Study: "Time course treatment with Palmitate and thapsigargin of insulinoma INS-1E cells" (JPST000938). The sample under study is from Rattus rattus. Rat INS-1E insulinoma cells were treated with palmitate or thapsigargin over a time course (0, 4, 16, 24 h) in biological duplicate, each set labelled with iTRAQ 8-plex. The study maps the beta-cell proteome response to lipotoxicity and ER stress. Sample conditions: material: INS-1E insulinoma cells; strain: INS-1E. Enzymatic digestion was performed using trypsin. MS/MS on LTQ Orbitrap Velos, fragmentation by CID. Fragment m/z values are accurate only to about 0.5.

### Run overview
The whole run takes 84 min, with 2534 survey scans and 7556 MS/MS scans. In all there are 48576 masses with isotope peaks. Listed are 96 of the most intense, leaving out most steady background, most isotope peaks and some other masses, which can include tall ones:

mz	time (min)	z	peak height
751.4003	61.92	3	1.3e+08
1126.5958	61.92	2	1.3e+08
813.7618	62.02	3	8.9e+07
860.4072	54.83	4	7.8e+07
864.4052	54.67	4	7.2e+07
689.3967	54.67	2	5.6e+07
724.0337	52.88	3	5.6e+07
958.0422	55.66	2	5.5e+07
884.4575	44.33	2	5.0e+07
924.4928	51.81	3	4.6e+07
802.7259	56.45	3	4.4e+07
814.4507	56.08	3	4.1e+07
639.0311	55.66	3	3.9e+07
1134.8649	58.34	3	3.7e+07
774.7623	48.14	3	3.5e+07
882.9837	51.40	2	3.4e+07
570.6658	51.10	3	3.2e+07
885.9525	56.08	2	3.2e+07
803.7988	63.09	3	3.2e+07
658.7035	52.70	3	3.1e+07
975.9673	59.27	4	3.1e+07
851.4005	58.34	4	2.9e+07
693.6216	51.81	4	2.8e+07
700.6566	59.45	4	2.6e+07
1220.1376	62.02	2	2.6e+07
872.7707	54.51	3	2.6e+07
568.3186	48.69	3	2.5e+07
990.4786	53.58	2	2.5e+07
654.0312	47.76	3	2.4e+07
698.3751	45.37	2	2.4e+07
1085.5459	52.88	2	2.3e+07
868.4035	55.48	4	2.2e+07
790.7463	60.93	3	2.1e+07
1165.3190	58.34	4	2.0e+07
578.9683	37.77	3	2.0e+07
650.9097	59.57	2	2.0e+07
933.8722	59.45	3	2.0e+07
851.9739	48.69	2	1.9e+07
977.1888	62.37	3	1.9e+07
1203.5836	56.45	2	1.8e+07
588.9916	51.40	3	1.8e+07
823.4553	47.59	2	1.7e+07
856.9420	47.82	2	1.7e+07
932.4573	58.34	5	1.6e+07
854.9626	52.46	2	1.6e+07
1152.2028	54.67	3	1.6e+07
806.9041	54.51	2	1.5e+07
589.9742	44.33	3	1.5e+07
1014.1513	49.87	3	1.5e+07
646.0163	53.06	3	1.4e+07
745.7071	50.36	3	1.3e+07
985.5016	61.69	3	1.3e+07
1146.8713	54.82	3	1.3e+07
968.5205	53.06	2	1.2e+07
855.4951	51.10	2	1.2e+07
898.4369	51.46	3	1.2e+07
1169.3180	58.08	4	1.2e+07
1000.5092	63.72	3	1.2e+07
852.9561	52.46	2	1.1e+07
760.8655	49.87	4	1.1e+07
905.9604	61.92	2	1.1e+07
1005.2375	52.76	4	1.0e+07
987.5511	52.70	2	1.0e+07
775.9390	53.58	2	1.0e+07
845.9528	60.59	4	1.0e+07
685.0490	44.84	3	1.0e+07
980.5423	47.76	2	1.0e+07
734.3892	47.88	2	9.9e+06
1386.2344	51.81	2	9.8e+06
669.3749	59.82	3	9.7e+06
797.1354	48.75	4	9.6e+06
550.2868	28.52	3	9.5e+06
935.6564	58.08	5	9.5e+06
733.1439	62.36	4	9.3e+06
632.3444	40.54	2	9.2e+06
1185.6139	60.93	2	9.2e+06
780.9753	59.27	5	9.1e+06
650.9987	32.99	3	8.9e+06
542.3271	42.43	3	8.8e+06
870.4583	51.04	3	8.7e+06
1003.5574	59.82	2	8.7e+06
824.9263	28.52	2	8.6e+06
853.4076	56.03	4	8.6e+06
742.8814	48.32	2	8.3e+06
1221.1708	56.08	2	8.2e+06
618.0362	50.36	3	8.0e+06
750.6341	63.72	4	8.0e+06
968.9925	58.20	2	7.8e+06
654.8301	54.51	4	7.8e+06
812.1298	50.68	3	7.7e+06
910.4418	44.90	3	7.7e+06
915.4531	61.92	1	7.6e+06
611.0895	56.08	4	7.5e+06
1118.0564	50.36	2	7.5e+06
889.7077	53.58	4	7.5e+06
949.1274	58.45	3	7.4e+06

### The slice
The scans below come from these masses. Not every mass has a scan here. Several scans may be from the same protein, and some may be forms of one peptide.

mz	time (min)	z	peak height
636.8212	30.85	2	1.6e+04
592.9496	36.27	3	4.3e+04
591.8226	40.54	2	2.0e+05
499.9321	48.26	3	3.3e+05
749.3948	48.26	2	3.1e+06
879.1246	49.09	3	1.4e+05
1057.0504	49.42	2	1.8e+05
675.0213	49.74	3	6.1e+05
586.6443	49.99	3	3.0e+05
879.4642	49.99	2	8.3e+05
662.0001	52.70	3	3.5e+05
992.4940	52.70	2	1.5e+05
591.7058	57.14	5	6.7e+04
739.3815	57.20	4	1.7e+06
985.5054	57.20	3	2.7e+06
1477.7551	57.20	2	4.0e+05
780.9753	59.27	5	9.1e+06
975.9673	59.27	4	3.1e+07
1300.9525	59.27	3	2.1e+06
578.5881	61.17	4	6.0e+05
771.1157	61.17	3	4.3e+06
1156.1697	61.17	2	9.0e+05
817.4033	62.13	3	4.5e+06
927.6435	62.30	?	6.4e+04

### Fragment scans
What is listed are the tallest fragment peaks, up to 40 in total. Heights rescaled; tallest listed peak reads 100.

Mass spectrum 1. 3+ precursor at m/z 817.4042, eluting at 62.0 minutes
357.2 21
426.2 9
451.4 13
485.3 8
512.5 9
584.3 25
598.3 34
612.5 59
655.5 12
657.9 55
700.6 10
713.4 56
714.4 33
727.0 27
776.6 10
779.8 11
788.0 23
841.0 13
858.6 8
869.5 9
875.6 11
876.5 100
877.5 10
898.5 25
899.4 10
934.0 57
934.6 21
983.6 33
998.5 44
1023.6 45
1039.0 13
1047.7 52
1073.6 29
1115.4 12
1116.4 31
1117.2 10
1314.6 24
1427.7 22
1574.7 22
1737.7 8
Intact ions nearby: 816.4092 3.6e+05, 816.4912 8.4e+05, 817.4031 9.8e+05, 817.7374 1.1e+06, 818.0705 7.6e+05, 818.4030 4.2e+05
Top candidate: [Acetyl]-ASGVQVADEVC[Carbamidomethyl]RIFYDM[Oxidation]K[iTRAQ8plex]
Est. probability: 99%
From: Destrin (Dstn, Q7M0E3, Rattus norvegicus)
Peak labels: 357.2 -> b4, 451.4 -> y1, 485.3 -> b5, 512.5 -> y5++, 584.3 -> b6, 598.3 -> y2, 655.5 -> b7, 657.9 -> b12++, 713.4 -> y3, 727.0 -> y8++, 776.6 -> y9++, 788.0 -> b14++, 841.0 -> y10++, 869.5 -> b15++, 876.5 -> y4, 877.5 -> y4 M+1, 898.5 -> y11++, 934.0 -> y12++, 983.6 -> y13++, 998.5 -> b10, 1023.6 -> y5, 1039.0 -> y14-NH3++ or y14-H2O++, 1047.7 -> y14++, 1314.6 -> b12, 1427.7 -> b13, 1574.7 -> b14, 1737.7 -> b15

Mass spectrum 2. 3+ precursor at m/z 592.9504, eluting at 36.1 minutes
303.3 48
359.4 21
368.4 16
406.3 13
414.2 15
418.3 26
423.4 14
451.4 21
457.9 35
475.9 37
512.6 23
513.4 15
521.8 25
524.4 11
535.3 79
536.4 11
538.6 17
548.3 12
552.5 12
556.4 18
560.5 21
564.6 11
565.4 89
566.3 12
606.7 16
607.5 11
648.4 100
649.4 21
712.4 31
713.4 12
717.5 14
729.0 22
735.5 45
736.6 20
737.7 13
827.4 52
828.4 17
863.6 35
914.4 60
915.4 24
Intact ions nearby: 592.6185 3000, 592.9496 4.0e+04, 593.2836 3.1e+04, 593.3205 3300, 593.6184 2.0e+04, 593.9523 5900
Top candidate: [iTRAQ8plex]-TELSQSDM[Oxidation]FDQR
Est. probability: 99%
From: Eukaryotic peptide chain release factor subunit 1 (Etf1, Q5U2Q7, Rattus norvegicus)
Peak labels: 303.3 -> y2, 406.3 -> b1, 414.2 -> y6++, 418.3 -> y3, 457.9 -> y7++, 475.9 -> b6++, 521.8 -> y8++, 524.4 -> b7-H2O++, 535.3 -> b2, 536.4 -> b2 M+1, 548.3 -> y4-NH3, 556.4 -> y9-H2O++, 565.4 -> y4 or y9++, 648.4 -> b3, 649.4 -> b3 M+1, 712.4 -> y5, 713.4 -> y5 M+1, 717.5 -> b4-H2O, 729.0 -> b10-H2O++, 735.5 -> b4, 736.6 -> b4 M+1, 827.4 -> y6, 828.4 -> y6 M+1, 863.6 -> b5, 914.4 -> y7, 915.4 -> y7 M+1

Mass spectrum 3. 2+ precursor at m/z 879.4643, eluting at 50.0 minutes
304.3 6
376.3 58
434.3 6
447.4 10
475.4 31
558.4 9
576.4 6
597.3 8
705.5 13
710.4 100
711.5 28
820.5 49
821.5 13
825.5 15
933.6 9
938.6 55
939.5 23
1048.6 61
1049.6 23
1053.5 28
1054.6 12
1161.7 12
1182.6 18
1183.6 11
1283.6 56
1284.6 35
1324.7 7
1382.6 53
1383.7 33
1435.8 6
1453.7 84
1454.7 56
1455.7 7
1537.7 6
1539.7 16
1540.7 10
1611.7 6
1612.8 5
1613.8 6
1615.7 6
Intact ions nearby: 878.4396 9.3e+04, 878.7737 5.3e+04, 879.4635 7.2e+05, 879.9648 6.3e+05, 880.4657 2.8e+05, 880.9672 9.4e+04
Top candidate: [iTRAQ8plex]-AVTEDLDLYATSR
Est. probability: 99%
From: Calcium uptake protein 3, mitochondrial (Micu3, A0A8I6A2H6, Rattus norvegicus)
Peak labels: 376.3 -> b1, 434.3 -> y4, 447.4 -> a2, 475.4 -> b2, 558.4 -> b3-H2O, 576.4 -> b3, 597.3 -> y5, 705.5 -> b4, 710.4 -> y6, 711.5 -> y6 M+1, 820.5 -> b5, 821.5 -> b5 M+1, 825.5 -> y7, 933.6 -> b6, 938.6 -> y8, 939.5 -> y8 M+1, 1048.6 -> b7, 1049.6 -> b7 M+1, 1053.5 -> y9, 1054.6 -> y9 M+1, 1161.7 -> b8, 1182.6 -> y10, 1183.6 -> y10 M+1, 1283.6 -> y11, 1284.6 -> y11 M+1, 1324.7 -> b9, 1382.6 -> y12, 1383.7 -> y12 M+1

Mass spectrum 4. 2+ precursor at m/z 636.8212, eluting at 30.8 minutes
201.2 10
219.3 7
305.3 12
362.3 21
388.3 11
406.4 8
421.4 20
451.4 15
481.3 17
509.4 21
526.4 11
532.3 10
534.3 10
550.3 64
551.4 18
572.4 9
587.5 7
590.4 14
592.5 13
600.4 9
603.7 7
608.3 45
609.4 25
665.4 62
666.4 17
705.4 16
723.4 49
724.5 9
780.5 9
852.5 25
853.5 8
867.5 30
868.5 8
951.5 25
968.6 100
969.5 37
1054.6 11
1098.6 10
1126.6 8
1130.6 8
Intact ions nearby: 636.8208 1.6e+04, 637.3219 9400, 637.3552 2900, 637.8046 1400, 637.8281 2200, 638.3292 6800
Top candidate: [iTRAQ8plex]-TSDDEVFR
Est. probability: 99%
From: Carboxypeptidase D (Cpd, Q9JHW1, Rattus norvegicus)
Peak labels: 305.3 -> y2-NH3, 406.4 -> b1, 421.4 -> y3, 532.3 -> y4-H2O, 550.3 -> y4, 551.4 -> y4 M+1, 590.4 -> b3-H2O, 608.3 -> b3, 665.4 -> y5, 666.4 -> y5 M+1, 705.4 -> b4-H2O, 723.4 -> b4, 724.5 -> b4 M+1, 780.5 -> y6, 852.5 -> b5, 853.5 -> b5 M+1, 867.5 -> y7, 868.5 -> y7 M+1, 951.5 -> b6, 1098.6 -> b7

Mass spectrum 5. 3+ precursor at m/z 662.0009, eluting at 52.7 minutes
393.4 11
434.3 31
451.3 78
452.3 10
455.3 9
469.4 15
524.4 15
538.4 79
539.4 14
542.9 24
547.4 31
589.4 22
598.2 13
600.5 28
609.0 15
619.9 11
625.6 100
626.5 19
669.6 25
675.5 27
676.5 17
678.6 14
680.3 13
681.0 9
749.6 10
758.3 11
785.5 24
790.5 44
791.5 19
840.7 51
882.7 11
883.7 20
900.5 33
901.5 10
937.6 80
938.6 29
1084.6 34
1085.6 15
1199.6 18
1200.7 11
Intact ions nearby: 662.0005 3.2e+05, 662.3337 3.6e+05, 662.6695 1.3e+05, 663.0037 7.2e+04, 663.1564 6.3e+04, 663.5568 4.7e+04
Top candidate: [iTRAQ8plex]-EIQDFFDC[Carbamidomethyl]SSK[iTRAQ8plex]
Est. probability: 99%
From: Coiled-coil-helix-coiled-coil-helix domain containing 1 (Chchd1, A6KKP9, Rattus norvegicus)
Peak labels: 393.4 -> y4++, 434.3 -> b1, 451.3 -> y1, 452.3 -> y1 M+1, 469.4 -> b5++, 524.4 -> y6++, 538.4 -> y2, 539.4 -> y2 M+1, 542.9 -> b6++, 547.4 -> b2, 598.2 -> y7++, 600.5 -> b7++, 625.6 -> y3, 626.5 -> y3 M+1, 675.5 -> b3, 680.3 -> b8++, 785.5 -> y4, 790.5 -> b4, 791.5 -> b4 M+1, 900.5 -> y5, 901.5 -> y5 M+1, 937.6 -> b5, 938.6 -> b5 M+1, 1084.6 -> b6, 1085.6 -> b6 M+1, 1199.6 -> b7, 1200.7 -> b7 M+1

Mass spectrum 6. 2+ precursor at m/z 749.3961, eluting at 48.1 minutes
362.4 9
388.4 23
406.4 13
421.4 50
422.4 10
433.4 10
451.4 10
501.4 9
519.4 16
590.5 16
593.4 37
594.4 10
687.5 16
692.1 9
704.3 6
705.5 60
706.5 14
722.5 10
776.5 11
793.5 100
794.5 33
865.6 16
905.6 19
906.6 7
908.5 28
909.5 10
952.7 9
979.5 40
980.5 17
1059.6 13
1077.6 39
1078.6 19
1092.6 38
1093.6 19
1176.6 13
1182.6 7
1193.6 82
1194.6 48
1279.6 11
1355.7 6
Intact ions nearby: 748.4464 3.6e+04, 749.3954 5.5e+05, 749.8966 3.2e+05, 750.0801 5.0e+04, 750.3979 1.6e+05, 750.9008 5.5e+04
Top candidate: [iTRAQ8plex]-TLADAEGDVFR
Est. probability: 99%
From: Methylmalonate-semialdehyde/malonate-semialdehyde dehydrogenase [acylating], mitochondrial (Aldh6a1, Q02253, Rattus norvegicus)
Peak labels: 388.4 -> y7-H2O++, 406.4 -> b1, 421.4 -> y3, 422.4 -> y3 M+1, 501.4 -> b2-H2O, 519.4 -> b2, 590.5 -> b3, 593.4 -> y5, 594.4 -> y5 M+1, 687.5 -> b4-H2O, 704.3 -> y6-H2O, 705.5 -> b4, 706.5 -> b4 M+1, 722.5 -> y6, 776.5 -> b5, 793.5 -> y7, 794.5 -> y7 M+1, 905.6 -> b6, 906.6 -> b6 M+1, 908.5 -> y8, 909.5 -> y8 M+1, 979.5 -> y9, 980.5 -> y9 M+1, 1059.6 -> b8-H2O, 1077.6 -> b8, 1078.6 -> b8 M+1, 1092.6 -> y10, 1093.6 -> y10 M+1, 1176.6 -> b9

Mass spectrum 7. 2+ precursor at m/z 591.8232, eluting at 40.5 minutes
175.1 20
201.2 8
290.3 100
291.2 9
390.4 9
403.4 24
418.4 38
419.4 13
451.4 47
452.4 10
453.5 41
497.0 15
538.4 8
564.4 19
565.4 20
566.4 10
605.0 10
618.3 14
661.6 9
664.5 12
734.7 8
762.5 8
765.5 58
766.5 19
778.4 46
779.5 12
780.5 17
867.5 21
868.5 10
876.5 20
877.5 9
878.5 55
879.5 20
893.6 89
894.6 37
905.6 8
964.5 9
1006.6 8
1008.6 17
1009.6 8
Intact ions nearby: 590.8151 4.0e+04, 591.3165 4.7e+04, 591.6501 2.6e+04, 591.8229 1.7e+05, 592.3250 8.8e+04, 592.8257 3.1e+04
Top candidate: [iTRAQ8plex]-IFVNDDR
Est. probability: 99%
From: Interleukin enhancer-binding factor 3 (Ilf3, Q9JIL3, Rattus norvegicus)
Peak labels: 175.1 -> y1, 290.3 -> y2, 390.4 -> a1, 418.4 -> b1, 419.4 -> b1 M+1, 565.4 -> b2, 618.3 -> y5, 664.5 -> b3, 765.5 -> y6, 766.5 -> y6 M+1, 876.5 -> b5-NH3, 877.5 -> b5-NH3 M+1, 893.6 -> b5, 894.6 -> b5 M+1, 1008.6 -> b6, 1009.6 -> b6 M+1

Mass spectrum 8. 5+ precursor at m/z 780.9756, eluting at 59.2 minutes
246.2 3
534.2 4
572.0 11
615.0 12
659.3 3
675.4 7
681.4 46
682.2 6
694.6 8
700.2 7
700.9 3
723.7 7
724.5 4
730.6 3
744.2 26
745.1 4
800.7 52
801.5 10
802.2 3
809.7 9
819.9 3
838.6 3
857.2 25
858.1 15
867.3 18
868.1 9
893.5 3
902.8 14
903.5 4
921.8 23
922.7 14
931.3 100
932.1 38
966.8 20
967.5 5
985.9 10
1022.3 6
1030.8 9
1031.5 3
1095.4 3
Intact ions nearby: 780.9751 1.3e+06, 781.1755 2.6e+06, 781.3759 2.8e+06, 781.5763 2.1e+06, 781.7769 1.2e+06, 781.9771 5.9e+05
Top candidate: [iTRAQ8plex]-FLSEHPGGEEVLLEQAGADATESFEDVGHSPDAR
Est. probability: 90%
From: Cytochrome b5 type B (Cyb5b, P04166, Rattus norvegicus)
Peak labels: 246.2 -> y2, 681.4 -> y20-H2O+++, 694.6 -> b10++, 730.6 -> y21+++, 744.2 -> b11++, 800.7 -> b12++, 809.7 -> y15++, 838.6 -> y8, 857.2 -> b13++, 867.3 -> y16++, 893.5 -> y17-H2O++, 902.8 -> y17++, 921.8 -> b14++ or y18-H2O++, 931.3 -> y18++, 966.8 -> y19++, 985.9 -> b15++, 1030.8 -> y20++, 1095.4 -> y21++

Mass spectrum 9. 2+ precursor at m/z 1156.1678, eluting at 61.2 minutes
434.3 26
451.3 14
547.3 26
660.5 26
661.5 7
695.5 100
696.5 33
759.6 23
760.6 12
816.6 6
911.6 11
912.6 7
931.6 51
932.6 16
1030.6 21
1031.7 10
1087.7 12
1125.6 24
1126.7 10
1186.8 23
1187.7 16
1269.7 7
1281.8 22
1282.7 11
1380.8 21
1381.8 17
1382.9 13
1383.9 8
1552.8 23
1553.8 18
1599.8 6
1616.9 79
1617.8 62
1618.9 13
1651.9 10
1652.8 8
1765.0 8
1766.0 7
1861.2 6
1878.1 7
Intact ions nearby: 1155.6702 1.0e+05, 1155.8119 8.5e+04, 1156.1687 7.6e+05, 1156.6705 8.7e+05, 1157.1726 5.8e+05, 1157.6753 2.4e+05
Top candidate: [iTRAQ8plex]-EILVGDVGVTITDPFK[iTRAQ8plex]
Est. probability: 99%
From: Destrin (Dstn, Q7M0E3, Rattus norvegicus)
Peak labels: 434.3 -> b1, 451.3 -> y1, 547.3 -> b2, 660.5 -> b3, 661.5 -> b3 M+1, 695.5 -> y3, 696.5 -> y3 M+1, 759.6 -> b4, 760.6 -> b4 M+1, 816.6 -> b5, 911.6 -> y5, 912.6 -> y5 M+1, 931.6 -> b6, 932.6 -> b6 M+1, 1030.6 -> b7, 1031.7 -> b7 M+1, 1087.7 -> b8, 1125.6 -> y7, 1126.7 -> y7 M+1, 1186.8 -> b9, 1187.7 -> b9 M+1, 1269.7 -> b10-H2O, 1281.8 -> y9, 1282.7 -> y9 M+1, 1380.8 -> y10, 1381.8 -> y10 M+1, 1552.8 -> y12, 1553.8 -> y12 M+1, 1599.8 -> b13-NH3, 1616.9 -> b13, 1617.8 -> b13 M+1, 1651.9 -> y13, 1652.8 -> y13 M+1, 1765.0 -> y14, 1766.0 -> y14 M+1, 1878.1 -> y15

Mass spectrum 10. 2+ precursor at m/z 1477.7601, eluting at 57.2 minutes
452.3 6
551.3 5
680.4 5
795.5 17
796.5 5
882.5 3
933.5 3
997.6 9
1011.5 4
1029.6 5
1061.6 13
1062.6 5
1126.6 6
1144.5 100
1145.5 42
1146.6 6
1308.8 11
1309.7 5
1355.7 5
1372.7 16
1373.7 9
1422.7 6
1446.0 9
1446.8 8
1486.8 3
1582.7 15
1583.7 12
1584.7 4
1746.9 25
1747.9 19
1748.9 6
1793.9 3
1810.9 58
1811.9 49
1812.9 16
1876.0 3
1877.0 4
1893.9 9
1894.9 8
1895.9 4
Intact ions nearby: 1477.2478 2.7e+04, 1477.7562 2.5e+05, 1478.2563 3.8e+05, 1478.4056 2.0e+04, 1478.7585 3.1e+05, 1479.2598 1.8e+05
Top candidate: [iTRAQ8plex]-FVEDSFDPNINPTIGASFM[Oxidation]TK[iTRAQ8plex]
Est. probability: 99%
From: RAB22A, member RAS oncogene family (Predicted), isoform CRA_b (Rab22a, A0A9K3Y893, Rattus norvegicus)
Peak labels: 452.3 -> b1, 551.3 -> b2, 680.4 -> b3, 795.5 -> b4, 796.5 -> b4 M+1, 882.5 -> b5, 933.5 -> y5, 1011.5 -> b6-H2O, 1029.6 -> b6, 1061.6 -> y7, 1062.6 -> y7 M+1, 1126.6 -> b7-H2O, 1144.5 -> b7, 1145.5 -> b7 M+1, 1372.7 -> y10, 1373.7 -> y10 M+1, 1486.8 -> y11, 1582.7 -> b11, 1583.7 -> b11 M+1, 1793.9 -> y14-NH3, 1810.9 -> y14, 1811.9 -> y14 M+1, 1876.0 -> b14-H2O, 1893.9 -> b14, 1894.9 -> b14 M+1

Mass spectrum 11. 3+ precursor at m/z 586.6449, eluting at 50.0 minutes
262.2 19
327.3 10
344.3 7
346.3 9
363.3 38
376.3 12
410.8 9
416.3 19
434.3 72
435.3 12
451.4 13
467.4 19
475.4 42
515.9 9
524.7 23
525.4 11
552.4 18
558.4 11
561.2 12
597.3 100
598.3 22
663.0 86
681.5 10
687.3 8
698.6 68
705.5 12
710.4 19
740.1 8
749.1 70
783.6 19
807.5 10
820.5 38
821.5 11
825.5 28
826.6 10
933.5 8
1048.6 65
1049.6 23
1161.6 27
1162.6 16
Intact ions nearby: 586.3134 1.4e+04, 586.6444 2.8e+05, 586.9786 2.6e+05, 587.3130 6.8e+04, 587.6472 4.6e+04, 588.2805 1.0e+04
The same neutral mass as scan 3, at another charge and at about the same time. The peaks in common include that scan's b5, b6, b7, b8, y4, y5, y6 and y7.
Top candidate: [iTRAQ8plex]-AVTEDLDLYATSR
Est. probability: 99%
From: Calcium uptake protein 3, mitochondrial (Micu3, A0A8I6A2H6, Rattus norvegicus)
Peak labels: 262.2 -> y2, 344.3 -> b4-H2O++, 363.3 -> y3, 376.3 -> b1, 410.8 -> b5++, 416.3 -> y4-H2O, 434.3 -> y4, 435.3 -> y4 M+1, 467.4 -> b6++, 475.4 -> b2, 515.9 -> b7-H2O++, 524.7 -> b7++, 558.4 -> b3-H2O, 597.3 -> y5, 598.3 -> y5 M+1, 663.0 -> b9++, 698.6 -> b10++, 705.5 -> b4, 710.4 -> y6, 740.1 -> b11-H2O++, 749.1 -> b11++, 783.6 -> b12-H2O++, 820.5 -> b5, 821.5 -> b5 M+1, 825.5 -> y7, 826.6 -> y7 M+1, 933.5 -> b6, 1048.6 -> b7, 1049.6 -> b7 M+1, 1161.6 -> b8, 1162.6 -> b8 M+1

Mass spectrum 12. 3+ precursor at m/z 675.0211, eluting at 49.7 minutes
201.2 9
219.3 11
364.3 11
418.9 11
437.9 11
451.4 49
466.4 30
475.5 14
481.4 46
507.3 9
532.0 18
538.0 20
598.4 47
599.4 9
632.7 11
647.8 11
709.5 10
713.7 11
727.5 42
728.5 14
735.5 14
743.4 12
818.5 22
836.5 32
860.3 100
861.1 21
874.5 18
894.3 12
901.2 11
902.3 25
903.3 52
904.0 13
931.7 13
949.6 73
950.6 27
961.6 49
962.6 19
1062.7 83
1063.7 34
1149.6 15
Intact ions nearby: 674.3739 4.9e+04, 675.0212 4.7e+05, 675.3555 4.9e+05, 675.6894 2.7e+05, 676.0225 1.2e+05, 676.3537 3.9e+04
Top candidate: [iTRAQ8plex]-SDLDTLLSM[Oxidation]EM[Oxidation]K[iTRAQ8plex]
Est. probability: 99%
From: Engulfment and cell motility 2 (Elmo2, A0A8I6G6K9, Rattus norvegicus)
Peak labels: 364.3 -> a1 or y3++, 418.9 -> b5++, 437.9 -> y4++, 451.4 -> y1, 466.4 -> b6-H2O++, 475.5 -> b6++, 481.4 -> y5++, 507.3 -> b2, 532.0 -> b7++, 538.0 -> y6++, 598.4 -> y2, 599.4 -> y2 M+1, 709.5 -> y3-H2O, 713.7 -> b10++, 727.5 -> y3, 728.5 -> y3 M+1, 735.5 -> b4, 818.5 -> b5-H2O, 836.5 -> b5, 874.5 -> y4, 949.6 -> b6, 950.6 -> b6 M+1, 961.6 -> y5, 962.6 -> y5 M+1, 1062.7 -> b7, 1063.7 -> b7 M+1, 1149.6 -> b8

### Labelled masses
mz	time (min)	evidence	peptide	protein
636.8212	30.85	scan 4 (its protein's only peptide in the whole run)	[iTRAQ8plex]-TSDDEVFR	Cpd (rests on one peptide)
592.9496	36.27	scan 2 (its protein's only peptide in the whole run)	[iTRAQ8plex]-TELSQSDM[Oxidation]FDQR	Etf1 (rests on one peptide)
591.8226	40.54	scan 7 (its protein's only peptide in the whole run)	[iTRAQ8plex]-IFVNDDR	Ilf3 (rests on one peptide)
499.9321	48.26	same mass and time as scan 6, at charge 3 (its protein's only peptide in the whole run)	[iTRAQ8plex]-TLADAEGDVFR	Aldh6a1 (rests on one peptide)
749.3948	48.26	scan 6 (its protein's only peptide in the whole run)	[iTRAQ8plex]-TLADAEGDVFR	Aldh6a1 (rests on one peptide)
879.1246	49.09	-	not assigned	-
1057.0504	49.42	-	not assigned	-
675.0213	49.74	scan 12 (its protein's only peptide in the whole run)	[iTRAQ8plex]-SDLDTLLSM[Oxidation]EM[Oxidation]K[iTRAQ8plex]	Elmo2 (rests on one peptide)
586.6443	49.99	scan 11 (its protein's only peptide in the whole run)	[iTRAQ8plex]-AVTEDLDLYATSR	Micu3 (rests on one peptide)
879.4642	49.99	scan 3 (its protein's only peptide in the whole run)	[iTRAQ8plex]-AVTEDLDLYATSR	Micu3 (rests on one peptide)
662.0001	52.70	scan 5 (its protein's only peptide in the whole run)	[iTRAQ8plex]-EIQDFFDC[Carbamidomethyl]SSK[iTRAQ8plex]	Chchd1 (rests on one peptide)
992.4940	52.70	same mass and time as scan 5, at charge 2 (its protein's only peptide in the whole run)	[iTRAQ8plex]-EIQDFFDC[Carbamidomethyl]SSK[iTRAQ8plex]	Chchd1 (rests on one peptide)
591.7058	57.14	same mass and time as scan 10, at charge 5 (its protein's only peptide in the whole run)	[iTRAQ8plex]-FVEDSFDPNINPTIGASFM[Oxidation]TK[iTRAQ8plex]	Rab22a (rests on one peptide)
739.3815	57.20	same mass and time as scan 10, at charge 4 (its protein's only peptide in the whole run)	[iTRAQ8plex]-FVEDSFDPNINPTIGASFM[Oxidation]TK[iTRAQ8plex]	Rab22a (rests on one peptide)
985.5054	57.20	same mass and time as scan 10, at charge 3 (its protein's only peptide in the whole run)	[iTRAQ8plex]-FVEDSFDPNINPTIGASFM[Oxidation]TK[iTRAQ8plex]	Rab22a (rests on one peptide)
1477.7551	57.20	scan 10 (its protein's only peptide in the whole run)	[iTRAQ8plex]-FVEDSFDPNINPTIGASFM[Oxidation]TK[iTRAQ8plex]	Rab22a (rests on one peptide)
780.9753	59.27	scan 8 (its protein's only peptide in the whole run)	[iTRAQ8plex]-FLSEHPGGEEVLLEQAGADATESFEDVGHSPDAR	Cyb5b (rests on one peptide)
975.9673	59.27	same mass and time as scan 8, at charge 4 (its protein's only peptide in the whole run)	[iTRAQ8plex]-FLSEHPGGEEVLLEQAGADATESFEDVGHSPDAR	Cyb5b (rests on one peptide)
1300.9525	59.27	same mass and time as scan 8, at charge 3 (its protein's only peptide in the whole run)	[iTRAQ8plex]-FLSEHPGGEEVLLEQAGADATESFEDVGHSPDAR	Cyb5b (rests on one peptide)
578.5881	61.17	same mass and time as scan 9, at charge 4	[iTRAQ8plex]-EILVGDVGVTITDPFK[iTRAQ8plex]	Dstn
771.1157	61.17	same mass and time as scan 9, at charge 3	[iTRAQ8plex]-EILVGDVGVTITDPFK[iTRAQ8plex]	Dstn
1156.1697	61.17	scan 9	[iTRAQ8plex]-EILVGDVGVTITDPFK[iTRAQ8plex]	Dstn
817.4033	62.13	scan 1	[Acetyl]-ASGVQVADEVC[Carbamidomethyl]RIFYDM[Oxidation]K[iTRAQ8plex]	Dstn
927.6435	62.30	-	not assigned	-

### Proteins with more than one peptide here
- Scans 1 and 9: 2 peptides of Destrin (Dstn, Q7M0E3, Rattus norvegicus). These scans cover residues 2-19 and 54-69 of its 165 residues.